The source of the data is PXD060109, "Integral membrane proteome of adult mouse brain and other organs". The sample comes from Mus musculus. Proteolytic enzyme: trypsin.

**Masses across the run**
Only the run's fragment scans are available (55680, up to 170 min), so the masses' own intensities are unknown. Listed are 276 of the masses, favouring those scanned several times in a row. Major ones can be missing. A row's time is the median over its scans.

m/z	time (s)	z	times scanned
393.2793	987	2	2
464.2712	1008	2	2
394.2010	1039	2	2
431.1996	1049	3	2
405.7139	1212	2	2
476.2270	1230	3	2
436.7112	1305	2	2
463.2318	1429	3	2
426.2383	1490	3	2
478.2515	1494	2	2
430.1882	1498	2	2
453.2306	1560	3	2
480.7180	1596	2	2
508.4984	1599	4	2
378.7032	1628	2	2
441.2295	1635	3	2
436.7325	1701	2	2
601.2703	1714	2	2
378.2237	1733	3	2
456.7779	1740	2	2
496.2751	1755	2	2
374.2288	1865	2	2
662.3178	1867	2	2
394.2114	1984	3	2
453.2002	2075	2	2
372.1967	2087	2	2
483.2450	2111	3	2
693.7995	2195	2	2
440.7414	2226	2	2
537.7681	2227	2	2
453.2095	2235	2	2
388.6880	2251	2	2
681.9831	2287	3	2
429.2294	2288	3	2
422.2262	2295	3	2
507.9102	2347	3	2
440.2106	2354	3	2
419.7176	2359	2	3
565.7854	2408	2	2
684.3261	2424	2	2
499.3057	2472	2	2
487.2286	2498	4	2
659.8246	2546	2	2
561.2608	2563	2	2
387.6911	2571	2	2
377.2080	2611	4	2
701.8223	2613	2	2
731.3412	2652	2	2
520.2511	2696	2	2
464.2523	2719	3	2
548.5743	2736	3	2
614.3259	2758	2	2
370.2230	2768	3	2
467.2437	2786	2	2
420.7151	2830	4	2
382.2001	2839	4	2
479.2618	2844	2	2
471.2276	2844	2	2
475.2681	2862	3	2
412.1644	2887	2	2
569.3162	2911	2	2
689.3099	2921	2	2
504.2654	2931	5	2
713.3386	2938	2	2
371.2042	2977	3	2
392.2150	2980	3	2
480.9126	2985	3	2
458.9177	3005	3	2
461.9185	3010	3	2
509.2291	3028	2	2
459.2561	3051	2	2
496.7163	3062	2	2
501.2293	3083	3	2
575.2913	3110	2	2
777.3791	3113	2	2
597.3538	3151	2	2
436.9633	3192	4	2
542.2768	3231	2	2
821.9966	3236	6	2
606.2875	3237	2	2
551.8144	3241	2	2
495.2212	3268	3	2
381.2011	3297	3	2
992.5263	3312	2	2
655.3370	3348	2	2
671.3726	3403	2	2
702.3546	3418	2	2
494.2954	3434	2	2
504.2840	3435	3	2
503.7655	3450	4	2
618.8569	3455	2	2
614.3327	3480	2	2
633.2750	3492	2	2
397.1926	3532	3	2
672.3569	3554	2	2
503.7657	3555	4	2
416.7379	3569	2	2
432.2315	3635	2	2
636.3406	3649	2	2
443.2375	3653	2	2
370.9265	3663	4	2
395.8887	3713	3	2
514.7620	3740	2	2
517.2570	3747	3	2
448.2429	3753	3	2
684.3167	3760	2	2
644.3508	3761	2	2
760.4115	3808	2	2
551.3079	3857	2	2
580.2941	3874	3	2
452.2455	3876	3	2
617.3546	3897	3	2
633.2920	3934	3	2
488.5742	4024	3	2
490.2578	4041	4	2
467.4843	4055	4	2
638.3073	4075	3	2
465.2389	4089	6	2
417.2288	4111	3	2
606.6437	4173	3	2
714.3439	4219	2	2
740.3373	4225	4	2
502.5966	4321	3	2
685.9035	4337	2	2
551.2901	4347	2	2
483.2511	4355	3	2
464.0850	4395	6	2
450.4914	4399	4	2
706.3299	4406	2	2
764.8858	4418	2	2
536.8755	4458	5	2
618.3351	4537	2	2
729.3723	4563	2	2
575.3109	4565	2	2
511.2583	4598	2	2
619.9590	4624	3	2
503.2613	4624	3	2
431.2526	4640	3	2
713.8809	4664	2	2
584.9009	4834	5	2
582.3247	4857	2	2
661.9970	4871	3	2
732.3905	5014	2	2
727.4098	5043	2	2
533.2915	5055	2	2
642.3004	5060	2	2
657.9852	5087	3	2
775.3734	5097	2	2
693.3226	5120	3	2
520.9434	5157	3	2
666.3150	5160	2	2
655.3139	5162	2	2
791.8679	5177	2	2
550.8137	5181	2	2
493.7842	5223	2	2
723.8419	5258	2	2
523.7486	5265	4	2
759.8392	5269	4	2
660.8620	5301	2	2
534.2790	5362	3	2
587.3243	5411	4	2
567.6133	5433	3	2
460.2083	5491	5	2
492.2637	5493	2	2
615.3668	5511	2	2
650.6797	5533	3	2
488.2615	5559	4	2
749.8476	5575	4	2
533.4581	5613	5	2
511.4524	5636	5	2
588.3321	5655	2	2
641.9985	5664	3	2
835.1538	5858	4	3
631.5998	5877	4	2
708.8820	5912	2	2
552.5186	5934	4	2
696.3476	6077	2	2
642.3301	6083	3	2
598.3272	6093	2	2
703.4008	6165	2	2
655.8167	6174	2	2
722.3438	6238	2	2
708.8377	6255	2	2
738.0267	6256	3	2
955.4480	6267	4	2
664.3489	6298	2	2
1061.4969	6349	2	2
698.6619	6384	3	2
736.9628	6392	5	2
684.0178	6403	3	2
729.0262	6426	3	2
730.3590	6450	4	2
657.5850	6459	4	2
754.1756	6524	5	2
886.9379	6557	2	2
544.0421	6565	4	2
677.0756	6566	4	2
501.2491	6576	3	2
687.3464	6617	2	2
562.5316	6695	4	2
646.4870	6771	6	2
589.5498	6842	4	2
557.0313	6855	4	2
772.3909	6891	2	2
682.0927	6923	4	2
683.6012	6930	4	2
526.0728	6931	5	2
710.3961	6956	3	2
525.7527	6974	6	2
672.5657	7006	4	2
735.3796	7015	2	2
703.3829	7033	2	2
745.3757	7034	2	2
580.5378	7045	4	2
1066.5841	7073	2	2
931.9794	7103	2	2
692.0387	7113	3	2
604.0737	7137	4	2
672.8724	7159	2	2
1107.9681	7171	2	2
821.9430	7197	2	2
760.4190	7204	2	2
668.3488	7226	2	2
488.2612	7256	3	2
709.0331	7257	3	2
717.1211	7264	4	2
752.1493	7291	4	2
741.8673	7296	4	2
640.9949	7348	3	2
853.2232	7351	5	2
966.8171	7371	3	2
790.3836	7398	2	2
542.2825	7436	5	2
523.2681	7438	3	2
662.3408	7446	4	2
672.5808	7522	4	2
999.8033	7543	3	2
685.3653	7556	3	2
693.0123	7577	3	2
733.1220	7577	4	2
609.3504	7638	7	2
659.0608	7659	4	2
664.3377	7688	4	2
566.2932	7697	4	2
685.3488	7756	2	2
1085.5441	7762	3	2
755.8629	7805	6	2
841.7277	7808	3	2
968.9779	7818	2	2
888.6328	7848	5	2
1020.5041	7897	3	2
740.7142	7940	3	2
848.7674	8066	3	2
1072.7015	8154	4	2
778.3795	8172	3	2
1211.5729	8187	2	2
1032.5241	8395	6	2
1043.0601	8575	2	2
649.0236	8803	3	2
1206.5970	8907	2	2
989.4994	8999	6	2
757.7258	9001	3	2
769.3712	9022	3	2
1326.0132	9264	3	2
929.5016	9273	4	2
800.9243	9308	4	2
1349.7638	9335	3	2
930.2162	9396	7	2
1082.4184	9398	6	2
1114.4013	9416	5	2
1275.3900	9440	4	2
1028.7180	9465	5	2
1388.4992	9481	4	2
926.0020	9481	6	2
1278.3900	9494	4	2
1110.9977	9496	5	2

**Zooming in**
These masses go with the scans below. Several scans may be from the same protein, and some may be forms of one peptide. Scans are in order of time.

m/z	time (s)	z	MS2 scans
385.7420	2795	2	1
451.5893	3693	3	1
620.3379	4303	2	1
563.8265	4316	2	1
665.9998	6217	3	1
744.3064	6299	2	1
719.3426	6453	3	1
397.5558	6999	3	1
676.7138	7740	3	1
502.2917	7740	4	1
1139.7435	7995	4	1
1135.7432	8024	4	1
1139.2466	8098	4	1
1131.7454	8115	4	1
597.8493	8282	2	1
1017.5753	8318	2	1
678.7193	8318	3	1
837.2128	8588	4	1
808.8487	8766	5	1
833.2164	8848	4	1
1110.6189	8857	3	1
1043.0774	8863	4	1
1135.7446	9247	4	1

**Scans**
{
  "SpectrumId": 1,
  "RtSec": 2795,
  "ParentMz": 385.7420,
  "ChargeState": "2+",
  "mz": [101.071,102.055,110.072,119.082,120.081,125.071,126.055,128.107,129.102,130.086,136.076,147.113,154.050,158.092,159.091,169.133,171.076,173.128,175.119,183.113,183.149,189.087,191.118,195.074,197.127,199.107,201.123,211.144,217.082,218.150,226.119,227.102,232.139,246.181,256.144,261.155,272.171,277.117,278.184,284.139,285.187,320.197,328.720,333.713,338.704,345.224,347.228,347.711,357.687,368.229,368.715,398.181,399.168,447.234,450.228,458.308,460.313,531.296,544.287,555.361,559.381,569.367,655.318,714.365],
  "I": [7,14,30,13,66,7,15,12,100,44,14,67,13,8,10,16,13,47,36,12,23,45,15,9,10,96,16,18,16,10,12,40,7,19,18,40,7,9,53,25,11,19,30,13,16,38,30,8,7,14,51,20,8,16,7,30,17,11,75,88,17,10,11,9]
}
Proposed sequence: NPVLTVK
Match confidence: strong
From: Cytochrome c oxidase subunit 2 (Mtco2, P00405)
Assigned peaks: 129.102 y1-H2O, 130.086 y1-NH3, 147.113 y1, 195.074 b2-NH3, 246.181 y2, 328.720 y6²⁺, 347.228 y3, 460.313 y4, 559.381 y5

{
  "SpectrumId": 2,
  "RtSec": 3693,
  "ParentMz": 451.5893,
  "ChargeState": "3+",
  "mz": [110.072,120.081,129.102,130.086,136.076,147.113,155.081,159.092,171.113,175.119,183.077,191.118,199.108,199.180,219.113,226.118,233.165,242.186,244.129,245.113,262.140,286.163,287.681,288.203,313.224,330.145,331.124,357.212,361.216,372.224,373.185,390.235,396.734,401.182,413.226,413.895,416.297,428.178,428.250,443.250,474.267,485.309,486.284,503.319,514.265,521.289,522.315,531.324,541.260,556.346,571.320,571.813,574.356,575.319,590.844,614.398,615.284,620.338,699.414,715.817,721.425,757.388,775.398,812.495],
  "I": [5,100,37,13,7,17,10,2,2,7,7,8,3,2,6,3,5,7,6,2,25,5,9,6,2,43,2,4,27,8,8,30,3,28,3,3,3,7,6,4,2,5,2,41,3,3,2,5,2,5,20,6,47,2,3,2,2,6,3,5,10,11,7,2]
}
Proposed sequence: IPTNDLKPGELR
Match confidence: strong
From: Cytochrome c oxidase subunit 2 (Mtco2, P00405)
Assigned peaks: 175.119 y1, 286.163 y5²⁺, 288.203 y2, 413.895 y11³⁺, 474.267 y4, 521.289 y9²⁺, 541.260 b5, 571.320 y5, 571.813 y10²⁺, 620.338 y11²⁺, 699.414 y6, 812.495 y7

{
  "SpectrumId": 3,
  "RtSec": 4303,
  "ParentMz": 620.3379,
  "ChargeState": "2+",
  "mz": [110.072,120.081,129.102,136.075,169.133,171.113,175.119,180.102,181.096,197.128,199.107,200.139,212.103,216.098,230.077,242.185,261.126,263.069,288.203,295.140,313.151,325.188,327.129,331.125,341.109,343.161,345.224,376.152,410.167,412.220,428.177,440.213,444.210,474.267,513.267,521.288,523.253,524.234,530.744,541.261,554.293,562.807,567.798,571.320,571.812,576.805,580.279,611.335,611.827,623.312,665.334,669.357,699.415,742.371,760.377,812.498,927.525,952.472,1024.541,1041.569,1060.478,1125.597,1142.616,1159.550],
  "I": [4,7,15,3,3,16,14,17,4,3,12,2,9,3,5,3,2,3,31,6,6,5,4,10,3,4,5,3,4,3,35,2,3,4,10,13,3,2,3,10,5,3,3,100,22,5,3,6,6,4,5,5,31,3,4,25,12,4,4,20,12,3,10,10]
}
Compared with scan 2, this peptide measures about 113.08 Da lighter. Recurring here: that scan's y1, y2, y4, y5, y6, y7, y9²⁺ and y10²⁺. Moved by the same mass: scan 2's b5 to 428.177 (b4 here).
Proposed sequence: PTNDLKPGELR
Match confidence: very strong
From: Cytochrome c oxidase subunit 2 (Mtco2, P00405)
Assigned peaks: 171.113 a2, 175.119 y1, 181.096 b2-H2O, 199.107 b2, 216.098 int(TN), 230.077 int(ND), 242.185 int(LK), 288.203 y2, 295.140 b3-H2O, 313.151 b3, 331.125 int(TND), 343.161 int(NDL), 410.167 b4-H2O, 412.220 b8²⁺, 428.177 b4, 444.210 int(TNDL), 474.267 y4, 513.267 a5, 521.288 y9²⁺, 523.253 b5-H2O, 524.234 b5-NH3, 541.261 b5, 554.293 y5-NH3, 562.807 y10-H2O²⁺, 571.320 y5, 571.812 y10²⁺, 611.335 prec-H2O²⁺, 611.827 prec-NH3²⁺, 669.357 b6, 699.415 y6, 812.498 y7, 927.525 y8, 952.472 b9, 1024.541 y9-NH3, 1041.569 y9, 1125.597 y10-NH3, 1142.616 y10

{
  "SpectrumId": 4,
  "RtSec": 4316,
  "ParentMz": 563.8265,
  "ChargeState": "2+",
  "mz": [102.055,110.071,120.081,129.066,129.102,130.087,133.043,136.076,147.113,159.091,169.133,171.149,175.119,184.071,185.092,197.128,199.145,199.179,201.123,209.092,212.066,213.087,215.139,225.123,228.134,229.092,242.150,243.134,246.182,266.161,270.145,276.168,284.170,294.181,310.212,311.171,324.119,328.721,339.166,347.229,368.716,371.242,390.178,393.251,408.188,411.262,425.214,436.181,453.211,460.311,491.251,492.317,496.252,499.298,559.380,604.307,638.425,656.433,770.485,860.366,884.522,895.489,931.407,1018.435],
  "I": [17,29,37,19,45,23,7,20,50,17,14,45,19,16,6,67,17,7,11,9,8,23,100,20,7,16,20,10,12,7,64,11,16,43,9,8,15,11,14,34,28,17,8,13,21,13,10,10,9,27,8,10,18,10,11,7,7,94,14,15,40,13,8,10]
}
Against scan 1, this peptide measures about 356.17 Da heavier. Shared peaks include scan 1's y1, y2, y3, y4, y5 and y6²⁺.
Proposed sequence: EINNPVLTVK
Match confidence: very strong
From: Cytochrome c oxidase subunit 2 (Mtco2, P00405)
Assigned peaks: 102.055 a1, 129.102 y1-H2O, 130.087 y1-NH3, 147.113 y1, 215.139 a2, 225.123 b2-H2O, 243.134 b2, 246.182 y2, 310.212 int(PVL), 311.171 int(NPV), 328.721 y6²⁺, 339.166 b3-H2O, 347.229 y3, 411.262 int(PVLT), 425.214 int(NNPV), 453.211 b4-H2O, 460.311 y4, 499.298 y9²⁺, 559.380 y5, 638.425 y6-H2O, 656.433 y6, 770.485 y7, 884.522 y8

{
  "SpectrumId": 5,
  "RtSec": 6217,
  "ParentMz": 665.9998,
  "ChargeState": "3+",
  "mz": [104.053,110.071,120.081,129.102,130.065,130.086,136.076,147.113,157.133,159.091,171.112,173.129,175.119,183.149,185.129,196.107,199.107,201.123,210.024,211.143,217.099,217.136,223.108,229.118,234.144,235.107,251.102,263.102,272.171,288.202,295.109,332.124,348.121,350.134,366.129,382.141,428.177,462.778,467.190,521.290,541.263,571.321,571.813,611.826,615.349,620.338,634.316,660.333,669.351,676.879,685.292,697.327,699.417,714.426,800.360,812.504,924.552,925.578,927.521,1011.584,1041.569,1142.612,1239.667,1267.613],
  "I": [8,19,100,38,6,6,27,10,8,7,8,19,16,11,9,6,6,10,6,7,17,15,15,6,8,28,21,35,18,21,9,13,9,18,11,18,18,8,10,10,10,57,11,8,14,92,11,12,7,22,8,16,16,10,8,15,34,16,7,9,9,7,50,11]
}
Relative to scan 2, the neutral mass is about 643.23 Da heavier. Shared peaks include that scan's y1, y2, y5, y6, y7, y9²⁺, y10²⁺ and y11²⁺.
Proposed sequence: FDSYMIPTNDLKPGELR
Match confidence: very strong
From: Cytochrome c oxidase subunit 2 (Mtco2, P00405)
Assigned peaks: 104.053 immonium M, 120.081 immonium F, 136.076 immonium Y, 171.112 int(PT-CO), 175.119 y1, 183.149 int(IP-CO), 199.107 int(PT), 201.123 int(DL-CO), 211.143 int(IP), 223.108 int(SY-CO), 229.118 int(DL), 235.107 a2, 251.102 int(SY), 263.102 b2, 288.202 y2, 295.109 int(YM), 332.124 b3-H2O, 348.121 int(DSY-H2O), 350.134 b3, 366.129 int(DSY), 382.141 int(SYM), 428.177 int(PTND), 521.290 y9²⁺, 541.263 int(PTNDL), 571.321 y5, 571.813 y10²⁺, 611.826 y11-NH3²⁺, 620.338 y11²⁺, 660.333 prec-NH3³⁺, 676.879 y12²⁺, 699.417 y6, 812.504 y7, 927.521 y8, 1041.569 y9, 1142.612 y10, 1239.667 y11

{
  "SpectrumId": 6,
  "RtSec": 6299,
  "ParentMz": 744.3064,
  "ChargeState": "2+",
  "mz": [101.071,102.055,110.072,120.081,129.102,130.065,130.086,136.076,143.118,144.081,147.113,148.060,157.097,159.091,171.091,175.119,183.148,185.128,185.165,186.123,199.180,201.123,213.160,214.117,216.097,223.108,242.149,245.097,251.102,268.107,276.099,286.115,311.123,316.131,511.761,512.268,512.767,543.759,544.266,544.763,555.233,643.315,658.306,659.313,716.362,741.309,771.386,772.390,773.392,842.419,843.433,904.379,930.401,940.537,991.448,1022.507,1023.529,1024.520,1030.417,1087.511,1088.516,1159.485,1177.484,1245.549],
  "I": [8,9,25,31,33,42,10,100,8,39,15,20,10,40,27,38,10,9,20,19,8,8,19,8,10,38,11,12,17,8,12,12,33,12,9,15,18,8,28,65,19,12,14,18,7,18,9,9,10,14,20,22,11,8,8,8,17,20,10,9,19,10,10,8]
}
Proposed sequence: TMGHQWYWSYE
Match confidence: moderate
From: Cytochrome c oxidase subunit 2 (Mtco2, P00405), if the peptide is right
Assigned peaks: 101.071 immonium Q, 102.055 immonium E, 110.072 immonium H, 136.076 immonium Y, 148.060 y1, 159.091 immonium W, 311.123 y2, 555.233 b5, 741.309 b6, 904.379 b7, 1159.485 b9-H2O, 1177.484 b9

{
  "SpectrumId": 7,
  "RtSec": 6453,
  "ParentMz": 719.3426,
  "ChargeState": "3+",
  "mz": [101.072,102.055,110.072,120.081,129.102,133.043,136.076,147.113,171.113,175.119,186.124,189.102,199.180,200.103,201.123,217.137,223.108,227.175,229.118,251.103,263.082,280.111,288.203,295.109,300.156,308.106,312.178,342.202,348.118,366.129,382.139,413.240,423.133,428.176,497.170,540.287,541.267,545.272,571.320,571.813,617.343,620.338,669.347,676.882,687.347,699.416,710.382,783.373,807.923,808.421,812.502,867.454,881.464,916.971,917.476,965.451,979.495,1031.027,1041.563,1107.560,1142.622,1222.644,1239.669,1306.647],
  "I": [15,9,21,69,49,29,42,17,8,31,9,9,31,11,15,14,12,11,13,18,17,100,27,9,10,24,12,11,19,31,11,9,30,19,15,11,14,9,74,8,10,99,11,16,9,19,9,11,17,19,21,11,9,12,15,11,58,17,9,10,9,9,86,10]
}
Compared with scan 5, the neutral mass is about 160.03 Da heavier. Shared peaks include scan 5's y6, y7, y9, y10, y10²⁺, y11, y11²⁺ and y12²⁺. Shifted by that mass: scan 5's b2 to 423.133 (b3 here).
Proposed sequence: C[Carbamidomethyl]FDSYMIPTNDLKPGELR
Match confidence: very strong
From: Cytochrome c oxidase subunit 2 (Mtco2, P00405)
Assigned peaks: 102.055 immonium E, 120.081 immonium F, 133.043 a1, 136.076 immonium Y, 175.119 y1, 201.123 int(DL-CO), 223.108 int(SY-CO), 229.118 int(DL), 251.103 int(SY), 280.111 a2, 288.203 y2, 295.109 int(YM), 300.156 int(GEL), 308.106 b2, 348.118 int(DSY-H2O), 366.129 int(DSY), 423.133 b3, 428.176 int(PTND), 497.170 int(DSYM), 571.320 y5, 571.813 y10²⁺, 620.338 y11²⁺, 676.882 y12²⁺, 699.416 y6, 812.502 y7, 867.454 y15²⁺, 1041.563 y9, 1142.622 y10, 1222.644 y11-NH3, 1239.669 y11

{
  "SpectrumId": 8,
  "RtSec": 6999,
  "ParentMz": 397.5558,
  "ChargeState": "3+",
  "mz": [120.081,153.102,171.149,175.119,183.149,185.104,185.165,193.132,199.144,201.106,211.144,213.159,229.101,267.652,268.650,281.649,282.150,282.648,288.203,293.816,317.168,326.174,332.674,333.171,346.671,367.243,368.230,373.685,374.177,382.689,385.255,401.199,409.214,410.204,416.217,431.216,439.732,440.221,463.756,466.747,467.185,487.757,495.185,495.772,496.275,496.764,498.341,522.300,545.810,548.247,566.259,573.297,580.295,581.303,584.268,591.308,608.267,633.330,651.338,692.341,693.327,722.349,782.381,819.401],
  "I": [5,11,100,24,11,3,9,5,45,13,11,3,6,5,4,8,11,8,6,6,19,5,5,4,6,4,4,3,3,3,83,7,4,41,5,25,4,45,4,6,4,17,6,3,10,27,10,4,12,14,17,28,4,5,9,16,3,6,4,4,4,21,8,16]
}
Proposed sequence: VVLPMELPIR + an aluminium ion in place of three protons (+23.958 Da) (site open)
Match confidence: strong
From: Cytochrome c oxidase subunit 2 (Mtco2, P00405)
Assigned peaks: 171.149 a2, 175.119 y1, 183.149 int(LP-CO), 185.165 int(VL-CO), 193.132 y3²⁺, 199.144 b2, 201.106 int(PM-CO), 211.144 int(LP), 213.159 int(VL), 229.101 int(PM), 288.203 y2, 293.816 y7³⁺, 317.168 y5-H2O²⁺, 326.174 y5²⁺, 367.243 y3-H2O, 368.230 y3-NH3, 382.689 y6-H2O²⁺, 385.255 y3, 431.216 y7-H2O²⁺, 440.221 y7²⁺, 487.757 y8-H2O²⁺, 495.185 int(LPME[Cation:Al]), 496.764 y8²⁺, 498.341 y4, 633.330 y5-H2O, 651.338 y5, 693.327 b6, 782.381 y6

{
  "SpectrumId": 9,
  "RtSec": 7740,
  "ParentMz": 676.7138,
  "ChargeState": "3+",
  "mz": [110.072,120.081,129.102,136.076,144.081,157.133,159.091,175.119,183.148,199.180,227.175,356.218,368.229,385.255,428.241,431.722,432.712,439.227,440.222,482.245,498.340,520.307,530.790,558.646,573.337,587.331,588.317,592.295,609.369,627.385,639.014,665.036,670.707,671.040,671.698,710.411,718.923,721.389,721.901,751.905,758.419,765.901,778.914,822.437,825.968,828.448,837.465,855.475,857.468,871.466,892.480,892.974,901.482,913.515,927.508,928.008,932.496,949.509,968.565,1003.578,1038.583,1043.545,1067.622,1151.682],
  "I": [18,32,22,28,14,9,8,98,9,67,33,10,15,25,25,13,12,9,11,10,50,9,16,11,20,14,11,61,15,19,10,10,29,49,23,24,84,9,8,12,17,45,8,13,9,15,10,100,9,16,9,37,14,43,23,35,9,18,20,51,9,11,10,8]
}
Compared with scan 8, the neutral mass is about 837.47 Da heavier. Recurring here: scan 8's y1, y3 and y4.
Proposed sequence: LLEVDNRVVLPMELPIR and a sodium ion in place of a proton (+21.982 Da), position not fixed by the fragments
Match confidence: strong
From: Cytochrome c oxidase subunit 2 (Mtco2, P00405)
Assigned peaks: 175.119 y1, 199.180 a2, 227.175 b2, 356.218 b3, 368.229 y3-NH3, 385.255 y3, 428.241 y7²⁺, 431.722 b7²⁺, 498.340 y4, 530.790 b9²⁺, 587.331 b10²⁺, 592.295 b5, 609.369 y5-H2O, 627.385 y5, 670.707 prec-H2O³⁺, 671.040 prec-NH3³⁺, 710.411 y12-NH3²⁺, 718.923 y12²⁺, 758.419 y6, 765.901 b13²⁺, 778.914 y13-NH3²⁺, 822.437 b14²⁺, 828.448 y14-NH3²⁺, 837.465 y7-H2O, 855.475 y7, 892.480 y15-H2O²⁺, 892.974 y15-NH3²⁺, 901.482 y15²⁺, 927.508 b16²⁺, 928.008 b16²⁺ isotope, 949.509 y16-NH3²⁺, 968.565 y8, 1043.545 b9-NH3, 1067.622 y9

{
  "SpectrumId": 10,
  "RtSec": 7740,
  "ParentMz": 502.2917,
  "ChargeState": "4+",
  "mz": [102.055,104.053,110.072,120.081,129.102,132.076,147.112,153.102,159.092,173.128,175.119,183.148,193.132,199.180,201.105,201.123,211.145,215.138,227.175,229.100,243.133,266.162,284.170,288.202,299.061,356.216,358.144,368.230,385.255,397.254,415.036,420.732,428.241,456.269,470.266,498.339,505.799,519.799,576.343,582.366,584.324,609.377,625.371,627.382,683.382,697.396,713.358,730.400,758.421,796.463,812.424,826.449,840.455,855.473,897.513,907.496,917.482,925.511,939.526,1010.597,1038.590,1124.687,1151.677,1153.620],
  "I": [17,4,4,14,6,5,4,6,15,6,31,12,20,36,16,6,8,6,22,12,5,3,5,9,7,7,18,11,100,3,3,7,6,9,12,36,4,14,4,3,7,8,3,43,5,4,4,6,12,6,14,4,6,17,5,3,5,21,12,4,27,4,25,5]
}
Compared with scan 9, this peptide measures about 21.98 Da lighter. Shared peaks include that scan's b3, y1, y3, y4, y5, y6, y7 and y7²⁺. Moved by the same mass, divided by the ion's charge: that scan's b7²⁺ to 420.732, b9²⁺ to 519.799, b10²⁺ to 576.343.
Proposed sequence: LLEVDNRVVLPMELPIR
Match confidence: very strong
From: Cytochrome c oxidase subunit 2 (Mtco2, P00405)
Assigned peaks: 102.055 immonium E, 104.053 immonium M, 175.119 y1, 183.148 int(LP-CO), 193.132 y3²⁺, 199.180 a2, 201.105 int(PM-CO), 211.145 int(LP), 215.138 int(LE-CO), 227.175 b2, 229.100 int(PM), 243.133 int(LE), 288.202 y2, 356.216 b3, 358.144 int(PME), 368.230 y3-NH3, 385.255 y3, 420.732 b7²⁺, 428.241 y7²⁺, 470.266 b8²⁺, 498.339 y4, 519.799 b9²⁺, 576.343 b10²⁺, 627.382 y5, 758.421 y6, 840.455 b7, 855.473 y7, 939.526 b8, 1010.597 a9, 1038.590 b9, 1151.677 b10

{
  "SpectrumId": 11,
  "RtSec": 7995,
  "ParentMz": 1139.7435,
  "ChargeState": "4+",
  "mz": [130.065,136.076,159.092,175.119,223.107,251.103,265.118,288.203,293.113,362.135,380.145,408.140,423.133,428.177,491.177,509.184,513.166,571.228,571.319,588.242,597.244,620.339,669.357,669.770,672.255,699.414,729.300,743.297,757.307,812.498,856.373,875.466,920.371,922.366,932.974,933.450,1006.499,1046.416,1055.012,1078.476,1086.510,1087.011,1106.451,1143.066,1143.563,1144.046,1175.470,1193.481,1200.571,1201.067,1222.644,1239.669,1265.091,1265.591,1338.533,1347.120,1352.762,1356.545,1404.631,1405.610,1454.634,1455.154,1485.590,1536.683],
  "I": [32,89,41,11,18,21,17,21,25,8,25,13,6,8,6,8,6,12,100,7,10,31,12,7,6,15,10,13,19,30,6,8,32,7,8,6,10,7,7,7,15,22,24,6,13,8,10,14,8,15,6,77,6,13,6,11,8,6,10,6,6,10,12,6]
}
Relative to scan 7, this peptide measures about 2399.94 Da heavier. The peaks in common include that scan's y1, y2, y5, y6, y7, y11 and y11²⁺.
Proposed sequence: TM[Oxidation]GHQWYWSYEYTDYEDLC[Carbamidomethyl]FDSYM[Oxidation]IPTNDLKPGELR
Match confidence: very strong
From: Cytochrome c oxidase subunit 2 (Mtco2, P00405)
Assigned peaks: 136.076 immonium Y, 159.092 immonium W, 175.119 y1, 223.107 int(SY-CO), 251.103 int(SY), 265.118 int(YT), 288.203 y2, 293.113 int(YE), 362.135 int(SYE-H2O), 380.145 int(SYE), 408.140 int(DYE), 423.133 int(C[Carbamidomethyl]FD), 428.177 int(PTND), 509.184 int(EYTD), 513.166 int(DSYM[Oxidation]), 571.228 b5, 571.319 y5, 588.242 b9-H2O²⁺, 597.244 b9²⁺, 620.339 y11²⁺, 669.357 int(PTNDLK), 669.770 b10-H2O²⁺, 699.414 y6, 743.297 b11²⁺, 757.307 b6, 812.498 y7, 856.373 b7-CH4SO, 920.371 b7, 1006.499 y17²⁺, 1086.510 y18²⁺, 1087.011 y18²⁺ isotope, 1106.451 b8, 1175.470 b9-H2O, 1193.481 b9, 1200.571 y20²⁺, 1201.067 y20²⁺ isotope, 1222.644 y11-NH3, 1239.669 y11, 1265.091 y21²⁺, 1265.591 y21²⁺ isotope, 1338.533 b10-H2O, 1352.762 y12, 1356.545 b10, 1485.590 b11

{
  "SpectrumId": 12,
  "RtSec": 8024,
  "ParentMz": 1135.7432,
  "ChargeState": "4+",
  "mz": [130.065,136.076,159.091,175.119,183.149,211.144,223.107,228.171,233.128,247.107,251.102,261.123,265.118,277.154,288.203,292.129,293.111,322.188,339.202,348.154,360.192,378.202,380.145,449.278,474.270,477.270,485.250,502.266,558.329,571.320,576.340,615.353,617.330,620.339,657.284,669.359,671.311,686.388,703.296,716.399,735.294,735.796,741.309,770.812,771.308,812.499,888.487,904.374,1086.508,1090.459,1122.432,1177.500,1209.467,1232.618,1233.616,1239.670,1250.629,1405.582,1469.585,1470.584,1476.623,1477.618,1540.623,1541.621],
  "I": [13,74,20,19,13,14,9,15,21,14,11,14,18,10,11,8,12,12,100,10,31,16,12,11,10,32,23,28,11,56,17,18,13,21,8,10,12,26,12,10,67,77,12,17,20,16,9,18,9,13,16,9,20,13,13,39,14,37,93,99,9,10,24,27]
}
Against scan 11, this peptide measures about 16.00 Da lighter. The peaks in common include scan 11's y1, y2, y5, y7, y11, y11²⁺ and y18²⁺. Shifted by that mass: scan 11's b6 to 741.309, b7 to 904.374, b8 to 1090.459, b9 to 1177.500, b11 to 1469.585.
Proposed sequence: TMGHQWYWSYEYTDYEDLC[Carbamidomethyl]FDSYM[Oxidation]IPTNDLKPGELR
Match confidence: strong
From: Cytochrome c oxidase subunit 2 (Mtco2, P00405)
Assigned peaks: 136.076 immonium Y, 159.091 immonium W, 175.119 y1, 277.154 y5-H2O²⁺, 288.203 y2, 380.145 int(SYE), 474.270 y4, 571.320 y5, 620.339 y11²⁺, 669.359 int(PTNDLK), 735.294 b11²⁺, 735.796 b11²⁺ isotope, 741.309 b6, 812.499 y7, 904.374 b7, 1086.508 y18²⁺, 1090.459 b8, 1177.500 b9, 1239.670 y11, 1469.585 b11, 1470.584 b11 isotope
Apparently also in the isolation window: YTIVVSATASDAAPLQYLAPYSGC[Carbamidomethyl]SM[Oxidation]GEYFR (3+), giving 265.118 b2, 322.188 y2, 378.202 b3, 477.270 b4, 485.250 y3, 576.340 b5, 671.311 y5, 1122.432 y9, 1209.467 y10, 1250.629 b13, 1540.623 y13

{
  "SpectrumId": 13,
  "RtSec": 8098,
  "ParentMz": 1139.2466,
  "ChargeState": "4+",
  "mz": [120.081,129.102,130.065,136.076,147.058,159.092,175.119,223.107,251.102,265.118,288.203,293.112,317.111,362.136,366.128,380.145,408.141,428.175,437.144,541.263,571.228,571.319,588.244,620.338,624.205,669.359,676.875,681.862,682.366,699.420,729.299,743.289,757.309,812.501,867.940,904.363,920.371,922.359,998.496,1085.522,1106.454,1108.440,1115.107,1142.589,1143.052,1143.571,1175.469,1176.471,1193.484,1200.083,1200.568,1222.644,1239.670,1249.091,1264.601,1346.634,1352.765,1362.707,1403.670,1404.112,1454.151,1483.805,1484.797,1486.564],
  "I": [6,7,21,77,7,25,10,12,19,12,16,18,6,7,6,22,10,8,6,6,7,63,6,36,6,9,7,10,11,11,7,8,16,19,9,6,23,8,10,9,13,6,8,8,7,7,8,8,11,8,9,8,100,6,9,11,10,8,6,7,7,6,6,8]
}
Proposed sequence: TM[Oxidation]GHQWYWSYEYTDYEDLC[Propionamide]FDSYMIPTNDLKPGELR
Match confidence: very weak
From: Cytochrome c oxidase subunit 2 (Mtco2, P00405), if the peptide is right
Assigned peaks: 120.081 immonium F, 136.076 immonium Y, 159.092 immonium W, 175.119 y1, 223.107 int(SY-CO), 251.102 int(SY), 265.118 int(YT), 288.203 y2, 293.112 int(YE), 362.136 int(SYE-H2O), 366.128 int(DSY), 380.145 int(SYE), 408.141 int(DYE), 428.175 int(PTND), 541.263 int(PTNDL), 571.228 b5, 571.319 y5, 588.244 b9-H2O²⁺, 620.338 y11²⁺, 669.359 int(PTNDLK), 676.875 y12²⁺, 699.420 y6, 743.289 b11²⁺, 757.309 b6, 812.501 y7, 920.371 b7, 998.496 y17²⁺, 1085.522 y18²⁺, 1106.454 b8, 1175.469 b9-H2O, 1176.471 b9-NH3, 1193.484 b9, 1222.644 y11-NH3, 1239.670 y11, 1352.765 y12, 1483.805 y13, 1484.797 y13 isotope

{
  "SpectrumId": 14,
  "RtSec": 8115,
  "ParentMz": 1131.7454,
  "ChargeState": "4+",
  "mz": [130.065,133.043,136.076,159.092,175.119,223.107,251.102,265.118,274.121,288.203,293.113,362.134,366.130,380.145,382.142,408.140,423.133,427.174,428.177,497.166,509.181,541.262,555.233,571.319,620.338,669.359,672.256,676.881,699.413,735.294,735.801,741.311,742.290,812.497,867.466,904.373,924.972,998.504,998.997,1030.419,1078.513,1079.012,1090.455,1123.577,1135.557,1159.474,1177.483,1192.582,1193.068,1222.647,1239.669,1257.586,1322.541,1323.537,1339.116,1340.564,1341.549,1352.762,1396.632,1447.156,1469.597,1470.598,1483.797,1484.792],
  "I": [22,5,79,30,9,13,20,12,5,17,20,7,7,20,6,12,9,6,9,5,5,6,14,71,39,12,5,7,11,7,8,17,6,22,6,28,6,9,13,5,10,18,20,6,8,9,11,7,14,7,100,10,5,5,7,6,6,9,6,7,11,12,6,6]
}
Compared with scan 12, this peptide measures about 15.99 Da lighter. Shared peaks include scan 12's b11, b11²⁺, y1, y2, y5, y7, y11 and y11²⁺. Shifted by that mass, divided by the ion's charge: scan 12's y18²⁺ to 1078.513.
Proposed sequence: TMGHQWYWSYEYTDYEDLC[Carbamidomethyl]FDSYMIPTNDLKPGELR
Match confidence: very strong
From: Cytochrome c oxidase subunit 2 (Mtco2, P00405)
Assigned peaks: 133.043 immonium C(cam), 136.076 immonium Y, 159.092 immonium W, 175.119 y1, 223.107 int(SY-CO), 251.102 int(SY), 265.118 int(YT), 274.121 int(WS), 288.203 y2, 293.113 int(YE), 362.134 int(SYE-H2O), 366.130 int(DSY), 380.145 int(SYE), 382.142 int(SYM), 408.140 int(DYE), 423.133 int(C[Carbamidomethyl]FD), 427.174 b4, 428.177 int(PTND), 497.166 int(DSYM), 541.262 int(PTNDL), 555.233 b5, 571.319 y5, 620.338 y11²⁺, 669.359 int(PTNDLK), 676.881 y12²⁺, 699.413 y6, 735.294 b11²⁺, 735.801 b11²⁺ isotope, 741.311 b6, 812.497 y7, 904.373 b7, 924.972 y16²⁺, 998.504 y17²⁺, 998.997 y17²⁺ isotope, 1078.513 y18²⁺, 1079.012 y18²⁺ isotope, 1090.455 b8, 1159.474 b9-H2O, 1177.483 b9, 1192.582 y20²⁺, 1222.647 y11-NH3, 1239.669 y11, 1322.541 b10-H2O, 1323.537 b10-NH3, 1340.564 b10, 1352.762 y12, 1469.597 b11, 1470.598 b11 isotope, 1483.797 y13, 1484.792 y13 isotope

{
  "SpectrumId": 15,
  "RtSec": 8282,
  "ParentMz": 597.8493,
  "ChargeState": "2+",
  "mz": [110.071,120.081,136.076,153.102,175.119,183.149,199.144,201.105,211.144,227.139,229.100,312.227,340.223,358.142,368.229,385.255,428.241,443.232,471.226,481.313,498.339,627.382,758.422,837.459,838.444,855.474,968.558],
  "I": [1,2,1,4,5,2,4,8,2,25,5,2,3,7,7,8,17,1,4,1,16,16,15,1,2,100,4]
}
Relative to scan 8, the neutral mass is about 4.04 Da heavier. The peaks in common include that scan's y1, y3 and y4.
Proposed sequence: [Formyl]-VVLPMELPIR
Match confidence: strong
From: Cytochrome c oxidase subunit 2 (Mtco2, P00405)
Assigned peaks: 175.119 y1, 183.149 int(LP-CO), 199.144 a2, 201.105 int(PM-CO), 211.144 int(LP), 227.139 b2, 229.100 int(PM), 312.227 a3, 340.223 b3, 358.142 int(PME), 368.229 y3-NH3, 385.255 y3, 428.241 y7²⁺, 471.226 int(LPME), 481.313 y4-NH3, 498.339 y4, 627.382 y5, 758.422 y6, 837.459 y7-H2O, 838.444 y7-NH3, 855.474 y7, 968.558 y8

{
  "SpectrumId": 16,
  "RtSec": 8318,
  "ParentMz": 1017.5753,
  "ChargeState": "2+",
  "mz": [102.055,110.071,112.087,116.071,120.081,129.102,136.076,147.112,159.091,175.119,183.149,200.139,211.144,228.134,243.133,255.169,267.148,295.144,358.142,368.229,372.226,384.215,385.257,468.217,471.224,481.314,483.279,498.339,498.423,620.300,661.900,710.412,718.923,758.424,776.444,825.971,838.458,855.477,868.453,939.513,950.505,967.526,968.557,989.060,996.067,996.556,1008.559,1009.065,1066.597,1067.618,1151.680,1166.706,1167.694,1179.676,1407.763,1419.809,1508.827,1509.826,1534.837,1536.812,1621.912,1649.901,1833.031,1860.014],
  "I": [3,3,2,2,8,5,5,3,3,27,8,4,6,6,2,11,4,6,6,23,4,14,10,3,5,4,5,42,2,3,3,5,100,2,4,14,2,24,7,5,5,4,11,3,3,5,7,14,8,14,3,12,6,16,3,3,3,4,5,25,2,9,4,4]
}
Relative to scan 10, this peptide measures about 28.00 Da heavier. The peaks in common include scan 10's y1, y3, y4, y6 and y7. Moved by the same mass: scan 10's b2 to 255.169, b3 to 384.215, b7 to 868.453, b8 to 967.526, b9 to 1066.597.
Proposed sequence: [Formyl]-LLEVDNRVVLPMELPIR
Match confidence: strong
From: Cytochrome c oxidase subunit 2 (Mtco2, P00405)
Assigned peaks: 102.055 immonium E, 112.087 immonium R-NH3, 175.119 y1, 183.149 int(LP-CO), 211.144 int(LP), 243.133 int(LE), 255.169 b2, 358.142 int(PME), 368.229 y3-NH3, 384.215 b3, 385.257 y3, 471.224 int(LPME), 481.314 y4-NH3, 483.279 b4, 498.339 y4, 661.900 y11²⁺, 710.412 y12-NH3²⁺, 718.923 y12²⁺, 758.424 y6, 776.444 y13²⁺, 825.971 y14²⁺, 838.458 y7-NH3, 855.477 y7, 868.453 b7, 950.505 b8-NH3, 967.526 b8, 968.557 y8, 1008.559 prec-H2O²⁺, 1009.065 prec-NH3²⁺, 1066.597 b9, 1067.618 y9, 1151.680 a10, 1166.706 y10, 1179.676 b10, 1407.763 b12, 1419.809 y12-NH3, 1534.837 y13-NH3, 1536.812 b13, 1649.901 b14, 1860.014 b16

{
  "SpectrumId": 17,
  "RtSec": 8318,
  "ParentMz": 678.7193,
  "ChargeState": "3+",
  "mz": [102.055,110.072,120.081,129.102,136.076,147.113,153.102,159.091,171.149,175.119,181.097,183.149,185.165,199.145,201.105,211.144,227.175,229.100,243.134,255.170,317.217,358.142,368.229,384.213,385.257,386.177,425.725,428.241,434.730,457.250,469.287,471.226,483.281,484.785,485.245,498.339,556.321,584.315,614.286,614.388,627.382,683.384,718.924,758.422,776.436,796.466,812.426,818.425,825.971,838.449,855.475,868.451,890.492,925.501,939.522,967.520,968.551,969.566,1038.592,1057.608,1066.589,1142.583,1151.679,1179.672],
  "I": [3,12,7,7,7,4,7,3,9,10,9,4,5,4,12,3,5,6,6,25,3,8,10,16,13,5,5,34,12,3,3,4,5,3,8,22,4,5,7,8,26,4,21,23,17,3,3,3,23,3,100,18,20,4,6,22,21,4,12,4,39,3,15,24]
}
Same neutral mass as scan 16, at another charge and at about the same time. Shared peaks include scan 16's y3, y4, y6, y7, y8, y12²⁺, y13²⁺ and y14²⁺.
Proposed sequence: [Formyl]-LLEVDNRVVLPMELPIR
Match confidence: strong
From: Cytochrome c oxidase subunit 2 (Mtco2, P00405)
Assigned peaks: 102.055 immonium E, 171.149 int(VV-CO), 175.119 y1, 183.149 int(LP-CO), 199.145 int(VV), 201.105 int(PM-CO), 211.144 int(LP), 227.175 a2, 229.100 int(PM), 243.134 int(LE), 255.170 b2, 358.142 int(PME), 368.229 y3-NH3, 384.213 b3, 385.257 y3, 386.177 int(DNR), 425.725 b7-H2O²⁺, 428.241 y7²⁺, 434.730 b7²⁺, 469.287 int(NRVV), 471.226 int(LPME), 483.281 b4, 484.785 y8²⁺, 485.245 int(VDNR), 498.339 y4, 627.382 y5, 718.924 y12²⁺, 758.422 y6, 776.436 y13²⁺, 825.971 y14²⁺, 838.449 y7-NH3, 855.475 y7, 868.451 b7, 890.492 y15²⁺, 939.522 a8, 967.520 b8, 968.551 y8, 1038.592 a9, 1066.589 b9, 1151.679 a10, 1179.672 b10

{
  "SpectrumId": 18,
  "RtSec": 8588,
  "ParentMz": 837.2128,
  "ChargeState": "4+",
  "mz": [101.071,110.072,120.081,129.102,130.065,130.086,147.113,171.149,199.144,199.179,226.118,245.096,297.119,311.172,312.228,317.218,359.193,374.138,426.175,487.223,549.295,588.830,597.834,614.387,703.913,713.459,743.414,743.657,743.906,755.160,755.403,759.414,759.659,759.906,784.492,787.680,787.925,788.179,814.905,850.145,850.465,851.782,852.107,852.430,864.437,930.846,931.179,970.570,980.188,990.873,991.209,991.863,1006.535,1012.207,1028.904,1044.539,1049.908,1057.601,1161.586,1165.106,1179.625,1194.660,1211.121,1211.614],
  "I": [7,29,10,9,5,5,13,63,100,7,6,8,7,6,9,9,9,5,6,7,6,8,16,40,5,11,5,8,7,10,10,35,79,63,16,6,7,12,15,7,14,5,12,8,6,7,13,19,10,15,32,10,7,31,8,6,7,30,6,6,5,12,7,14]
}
Proposed sequence: VVLPMELPIRM[Oxidation]LISSEDVLHSWAVPSLGLK
Match confidence: weak
Alternative assignments: VVLPM[Oxidation]ELPIRMLISSEDVLHSWAVPSLGLK (weak)
From: Cytochrome c oxidase subunit 2 (Mtco2, P00405)
Assigned peaks for the leading candidate: 110.072 immonium H, 129.102 y1-H2O, 130.086 y1-NH3, 147.113 y1, 171.149 a2, 199.144 b2, 312.228 b3, 317.218 y3, 588.830 y11-H2O²⁺, 597.834 y11²⁺, 614.387 y6, 703.913 y13²⁺, 713.459 y7, 784.492 y8, 787.680 y28⁴⁺, 787.925 y28⁴⁺ isotope, 788.179 y28⁴⁺ 2nd isotope, 970.570 y9, 1012.207 y27³⁺, 1049.908 y28³⁺, 1057.601 y10, 1179.625 b21-H2O²⁺, 1194.660 y11

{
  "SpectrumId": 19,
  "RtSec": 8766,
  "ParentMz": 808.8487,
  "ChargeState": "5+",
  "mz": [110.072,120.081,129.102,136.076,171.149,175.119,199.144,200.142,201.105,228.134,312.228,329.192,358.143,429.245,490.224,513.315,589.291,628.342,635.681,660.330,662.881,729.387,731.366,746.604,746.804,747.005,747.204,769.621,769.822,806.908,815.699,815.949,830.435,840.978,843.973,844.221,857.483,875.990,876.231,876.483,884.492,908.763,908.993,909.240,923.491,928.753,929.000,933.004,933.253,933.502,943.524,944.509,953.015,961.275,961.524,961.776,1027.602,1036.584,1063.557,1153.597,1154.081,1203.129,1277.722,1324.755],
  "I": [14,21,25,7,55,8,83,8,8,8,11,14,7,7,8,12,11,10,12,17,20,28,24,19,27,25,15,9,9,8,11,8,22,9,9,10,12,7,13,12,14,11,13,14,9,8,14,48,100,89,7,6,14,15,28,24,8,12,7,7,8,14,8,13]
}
Proposed sequence: VVLPMELPIRMLISSEDVLHSWAVPSLGLKTDAIPGR
Match confidence: strong
From: Cytochrome c oxidase subunit 2 (Mtco2, P00405)
Assigned peaks: 110.072 immonium H, 171.149 a2, 175.119 y1, 199.144 b2, 312.228 b3, 329.192 y3, 358.143 int(PME), 429.245 y8²⁺, 513.315 y5, 628.342 y6, 635.681 y18³⁺, 662.881 y13²⁺, 729.387 y7, 746.604 y34⁵⁺, 746.804 y34⁵⁺ isotope, 747.005 y34⁵⁺ 2nd isotope, 747.204 y34⁵⁺ 3rd isotope, 840.978 y16²⁺, 857.483 y8, 884.492 y17²⁺, 944.509 y18-NH3²⁺, 953.015 y18²⁺, 1324.755 y13

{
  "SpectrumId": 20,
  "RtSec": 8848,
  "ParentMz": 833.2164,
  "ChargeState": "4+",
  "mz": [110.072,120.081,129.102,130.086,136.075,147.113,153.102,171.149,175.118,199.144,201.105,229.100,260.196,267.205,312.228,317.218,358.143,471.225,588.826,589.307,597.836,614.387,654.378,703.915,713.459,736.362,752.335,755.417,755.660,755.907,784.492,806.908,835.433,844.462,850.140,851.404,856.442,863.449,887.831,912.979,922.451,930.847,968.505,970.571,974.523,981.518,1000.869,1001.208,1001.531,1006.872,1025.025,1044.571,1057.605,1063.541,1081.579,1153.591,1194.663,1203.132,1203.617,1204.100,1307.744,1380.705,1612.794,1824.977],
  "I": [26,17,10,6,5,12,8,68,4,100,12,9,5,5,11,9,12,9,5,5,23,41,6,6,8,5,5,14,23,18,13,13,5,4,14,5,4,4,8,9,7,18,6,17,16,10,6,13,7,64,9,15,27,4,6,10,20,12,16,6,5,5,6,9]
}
Against scan 19, the neutral mass is about 710.37 Da lighter. Shared peaks include that scan's b2 and b3. Moved by the same mass, divided by the ion's charge: that scan's y8 to 147.113 (y1 here), y13 to 614.387 (y6 here), y18²⁺ to 597.836 (y11²⁺ here).
Proposed sequence: VVLPMELPIRMLISSEDVLHSWAVPSLGLK
Match confidence: very strong
From: Cytochrome c oxidase subunit 2 (Mtco2, P00405)
Assigned peaks: 110.072 immonium H, 129.102 y1-H2O, 130.086 y1-NH3, 147.113 y1, 171.149 a2, 199.144 b2, 201.105 int(PM-CO), 229.100 int(PM), 260.196 y2, 312.228 b3, 317.218 y3, 358.143 int(PME), 471.225 int(LPME), 588.826 y11-H2O²⁺, 597.836 y11²⁺, 614.387 y6, 654.378 y12²⁺, 703.915 y13²⁺, 713.459 y7, 784.492 y8, 850.140 y23³⁺, 887.831 y24³⁺, 912.979 y17²⁺, 930.847 y25³⁺, 970.571 y9, 974.523 y26³⁺, 1006.872 y27³⁺, 1044.571 y28³⁺, 1057.605 y10, 1194.663 y11, 1307.744 y12

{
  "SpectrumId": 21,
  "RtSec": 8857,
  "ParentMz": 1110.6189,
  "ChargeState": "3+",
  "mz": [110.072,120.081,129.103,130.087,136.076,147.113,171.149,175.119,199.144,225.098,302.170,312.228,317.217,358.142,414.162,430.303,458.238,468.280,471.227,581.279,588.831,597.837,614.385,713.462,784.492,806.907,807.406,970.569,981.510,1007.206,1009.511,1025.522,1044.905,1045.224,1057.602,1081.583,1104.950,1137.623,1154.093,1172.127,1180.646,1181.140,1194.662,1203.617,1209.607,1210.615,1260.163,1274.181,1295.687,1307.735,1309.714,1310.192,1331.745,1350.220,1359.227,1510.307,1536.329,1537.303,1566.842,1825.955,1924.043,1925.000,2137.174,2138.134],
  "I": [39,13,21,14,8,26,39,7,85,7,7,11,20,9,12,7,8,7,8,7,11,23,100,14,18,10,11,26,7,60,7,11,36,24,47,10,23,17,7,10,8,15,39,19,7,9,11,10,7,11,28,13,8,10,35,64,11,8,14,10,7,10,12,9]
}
Same neutral mass as scan 20, in a different charge state and at about the same time. Shared peaks include scan 20's y6, y7, y8, y9, y10, y11, y11²⁺ and y12.
Proposed sequence: VVLPMELPIRMLISSEDVLHSWAVPSLGLK
Match confidence: strong
From: Cytochrome c oxidase subunit 2 (Mtco2, P00405)
Assigned peaks: 110.072 immonium H, 129.103 y1-H2O, 130.087 y1-NH3, 147.113 y1, 171.149 a2, 199.144 b2, 225.098 int(HS), 312.228 b3, 317.217 y3, 358.142 int(PME), 430.303 y4, 468.280 int(PSLGL), 471.227 int(LPME), 588.831 y11-H2O²⁺, 597.837 y11²⁺, 614.385 y6, 713.462 y7, 784.492 y8, 970.569 y9, 1057.602 y10, 1104.950 prec-NH3³⁺, 1172.127 b21-NH3²⁺, 1180.646 b21²⁺, 1181.140 b21²⁺ isotope, 1194.662 y11, 1307.735 y12, 1350.220 b24-NH3²⁺, 1924.043 b17

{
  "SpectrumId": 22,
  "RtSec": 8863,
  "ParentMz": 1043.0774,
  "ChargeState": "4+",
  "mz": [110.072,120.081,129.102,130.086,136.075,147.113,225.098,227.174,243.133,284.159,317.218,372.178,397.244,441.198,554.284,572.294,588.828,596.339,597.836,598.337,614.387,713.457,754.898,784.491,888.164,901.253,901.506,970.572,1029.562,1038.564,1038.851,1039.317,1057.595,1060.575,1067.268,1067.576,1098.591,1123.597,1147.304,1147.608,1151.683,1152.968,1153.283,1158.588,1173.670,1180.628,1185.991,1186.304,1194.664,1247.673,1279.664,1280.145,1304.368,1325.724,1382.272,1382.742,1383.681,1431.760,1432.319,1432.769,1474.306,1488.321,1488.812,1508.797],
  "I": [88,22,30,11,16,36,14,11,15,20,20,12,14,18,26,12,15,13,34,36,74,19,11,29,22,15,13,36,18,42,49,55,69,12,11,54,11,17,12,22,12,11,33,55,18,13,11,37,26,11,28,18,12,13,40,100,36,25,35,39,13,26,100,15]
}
Compared with scan 20, the neutral mass is about 839.44 Da heavier. Recurring here: scan 20's y3, y6, y7, y8, y9, y10, y11 and y11²⁺. Shifted by that mass: scan 20's b3 to 1151.683 (b10 here).
Proposed sequence: LLEVDNRVVLPMELPIRMLISSEDVLHSWAVPSLGLK
Match confidence: strong
From: Cytochrome c oxidase subunit 2 (Mtco2, P00405)
Assigned peaks: 110.072 immonium H, 129.102 y1-H2O, 130.086 y1-NH3, 147.113 y1, 227.174 b2, 284.159 int(VPS), 317.218 y3, 397.244 int(VPSL), 588.828 y11-H2O²⁺, 597.836 y11²⁺, 598.337 y11²⁺ isotope, 614.387 y6, 713.457 y7, 784.491 y8, 970.572 y9, 1038.564 prec-H2O⁴⁺, 1057.595 y10, 1151.683 b10, 1194.664 y11, 1431.760 b25²⁺, 1488.321 b26²⁺, 1508.797 b13

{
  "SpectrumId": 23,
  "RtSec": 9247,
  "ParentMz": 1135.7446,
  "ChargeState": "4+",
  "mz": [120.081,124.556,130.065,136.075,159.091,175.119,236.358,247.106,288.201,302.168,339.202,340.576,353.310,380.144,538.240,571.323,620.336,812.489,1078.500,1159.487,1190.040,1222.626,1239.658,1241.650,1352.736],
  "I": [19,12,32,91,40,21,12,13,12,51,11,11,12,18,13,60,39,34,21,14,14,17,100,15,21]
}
Same precursor as scan 12, but 20 min later. A modification may sit on another residue here, which would move the fragments between the two sites. The peaks in common include scan 12's y1, y2, y5, y7, y11 and y11²⁺.
Proposed sequence: TM[Oxidation]GHQWYWSYEYTDYEDLC[Carbamidomethyl]FDSYMIPTNDLKPGELR
Match confidence: weak
From: Cytochrome c oxidase subunit 2 (Mtco2, P00405), if the peptide is right
Assigned peaks: 120.081 immonium F, 136.075 immonium Y, 159.091 immonium W, 175.119 y1, 288.201 y2, 380.144 int(SYE), 571.323 y5, 620.336 y11²⁺, 812.489 y7, 1078.500 y18²⁺, 1222.626 y11-NH3, 1239.658 y11, 1352.736 y12

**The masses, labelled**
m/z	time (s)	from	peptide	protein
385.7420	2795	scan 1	NPVLTVK	Mtco2
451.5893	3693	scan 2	IPTNDLKPGELR	Mtco2
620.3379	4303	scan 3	PTNDLKPGELR	Mtco2
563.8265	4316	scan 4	EINNPVLTVK	Mtco2
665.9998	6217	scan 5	FDSYMIPTNDLKPGELR	Mtco2
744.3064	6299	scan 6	TMGHQWYWSYE (uncertain)	Mtco2, if the peptide is right
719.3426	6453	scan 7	C[Carbamidomethyl]FDSYMIPTNDLKPGELR	Mtco2
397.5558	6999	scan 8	VVLPMELPIR + an aluminium ion in place of three protons (+23.958 Da) (site open)	Mtco2
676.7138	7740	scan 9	LLEVDNRVVLPMELPIR and a sodium ion in place of a proton (+21.982 Da), position not fixed by the fragments	Mtco2
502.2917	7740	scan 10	LLEVDNRVVLPMELPIR	Mtco2
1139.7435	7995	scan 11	TM[Oxidation]GHQWYWSYEYTDYEDLC[Carbamidomethyl]FDSYM[Oxidation]IPTNDLKPGELR	Mtco2
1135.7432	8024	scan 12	TMGHQWYWSYEYTDYEDLC[Carbamidomethyl]FDSYM[Oxidation]IPTNDLKPGELR	Mtco2
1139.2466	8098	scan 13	TM[Oxidation]GHQWYWSYEYTDYEDLC[Propionamide]FDSYMIPTNDLKPGELR (only a guess)	Mtco2, if the peptide is right
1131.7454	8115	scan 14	TMGHQWYWSYEYTDYEDLC[Carbamidomethyl]FDSYMIPTNDLKPGELR	Mtco2
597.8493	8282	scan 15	[Formyl]-VVLPMELPIR	Mtco2
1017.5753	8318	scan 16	[Formyl]-LLEVDNRVVLPMELPIR	Mtco2
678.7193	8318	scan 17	[Formyl]-LLEVDNRVVLPMELPIR	Mtco2
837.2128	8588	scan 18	VVLPMELPIRM[Oxidation]LISSEDVLHSWAVPSLGLK (site uncertain)	Mtco2
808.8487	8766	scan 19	VVLPMELPIRMLISSEDVLHSWAVPSLGLKTDAIPGR	Mtco2
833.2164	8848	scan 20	VVLPMELPIRMLISSEDVLHSWAVPSLGLK	Mtco2
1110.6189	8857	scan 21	VVLPMELPIRMLISSEDVLHSWAVPSLGLK	Mtco2
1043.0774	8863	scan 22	LLEVDNRVVLPMELPIRMLISSEDVLHSWAVPSLGLK	Mtco2
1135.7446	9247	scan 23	TM[Oxidation]GHQWYWSYEYTDYEDLC[Carbamidomethyl]FDSYMIPTNDLKPGELR (uncertain)	Mtco2, if the peptide is right

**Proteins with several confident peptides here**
- Scans 1, 2, 3, 4, 5, 7, 8, 9, 10, 11, 12, 14, 15, 16, 17, 18, 19, 20, 21 and 22: 12 peptides of Cytochrome c oxidase subunit 2 (Mtco2, P00405). These scans cover residues 89-178 of its 227 residues. Scans 6, 13 and 23 may belong here too.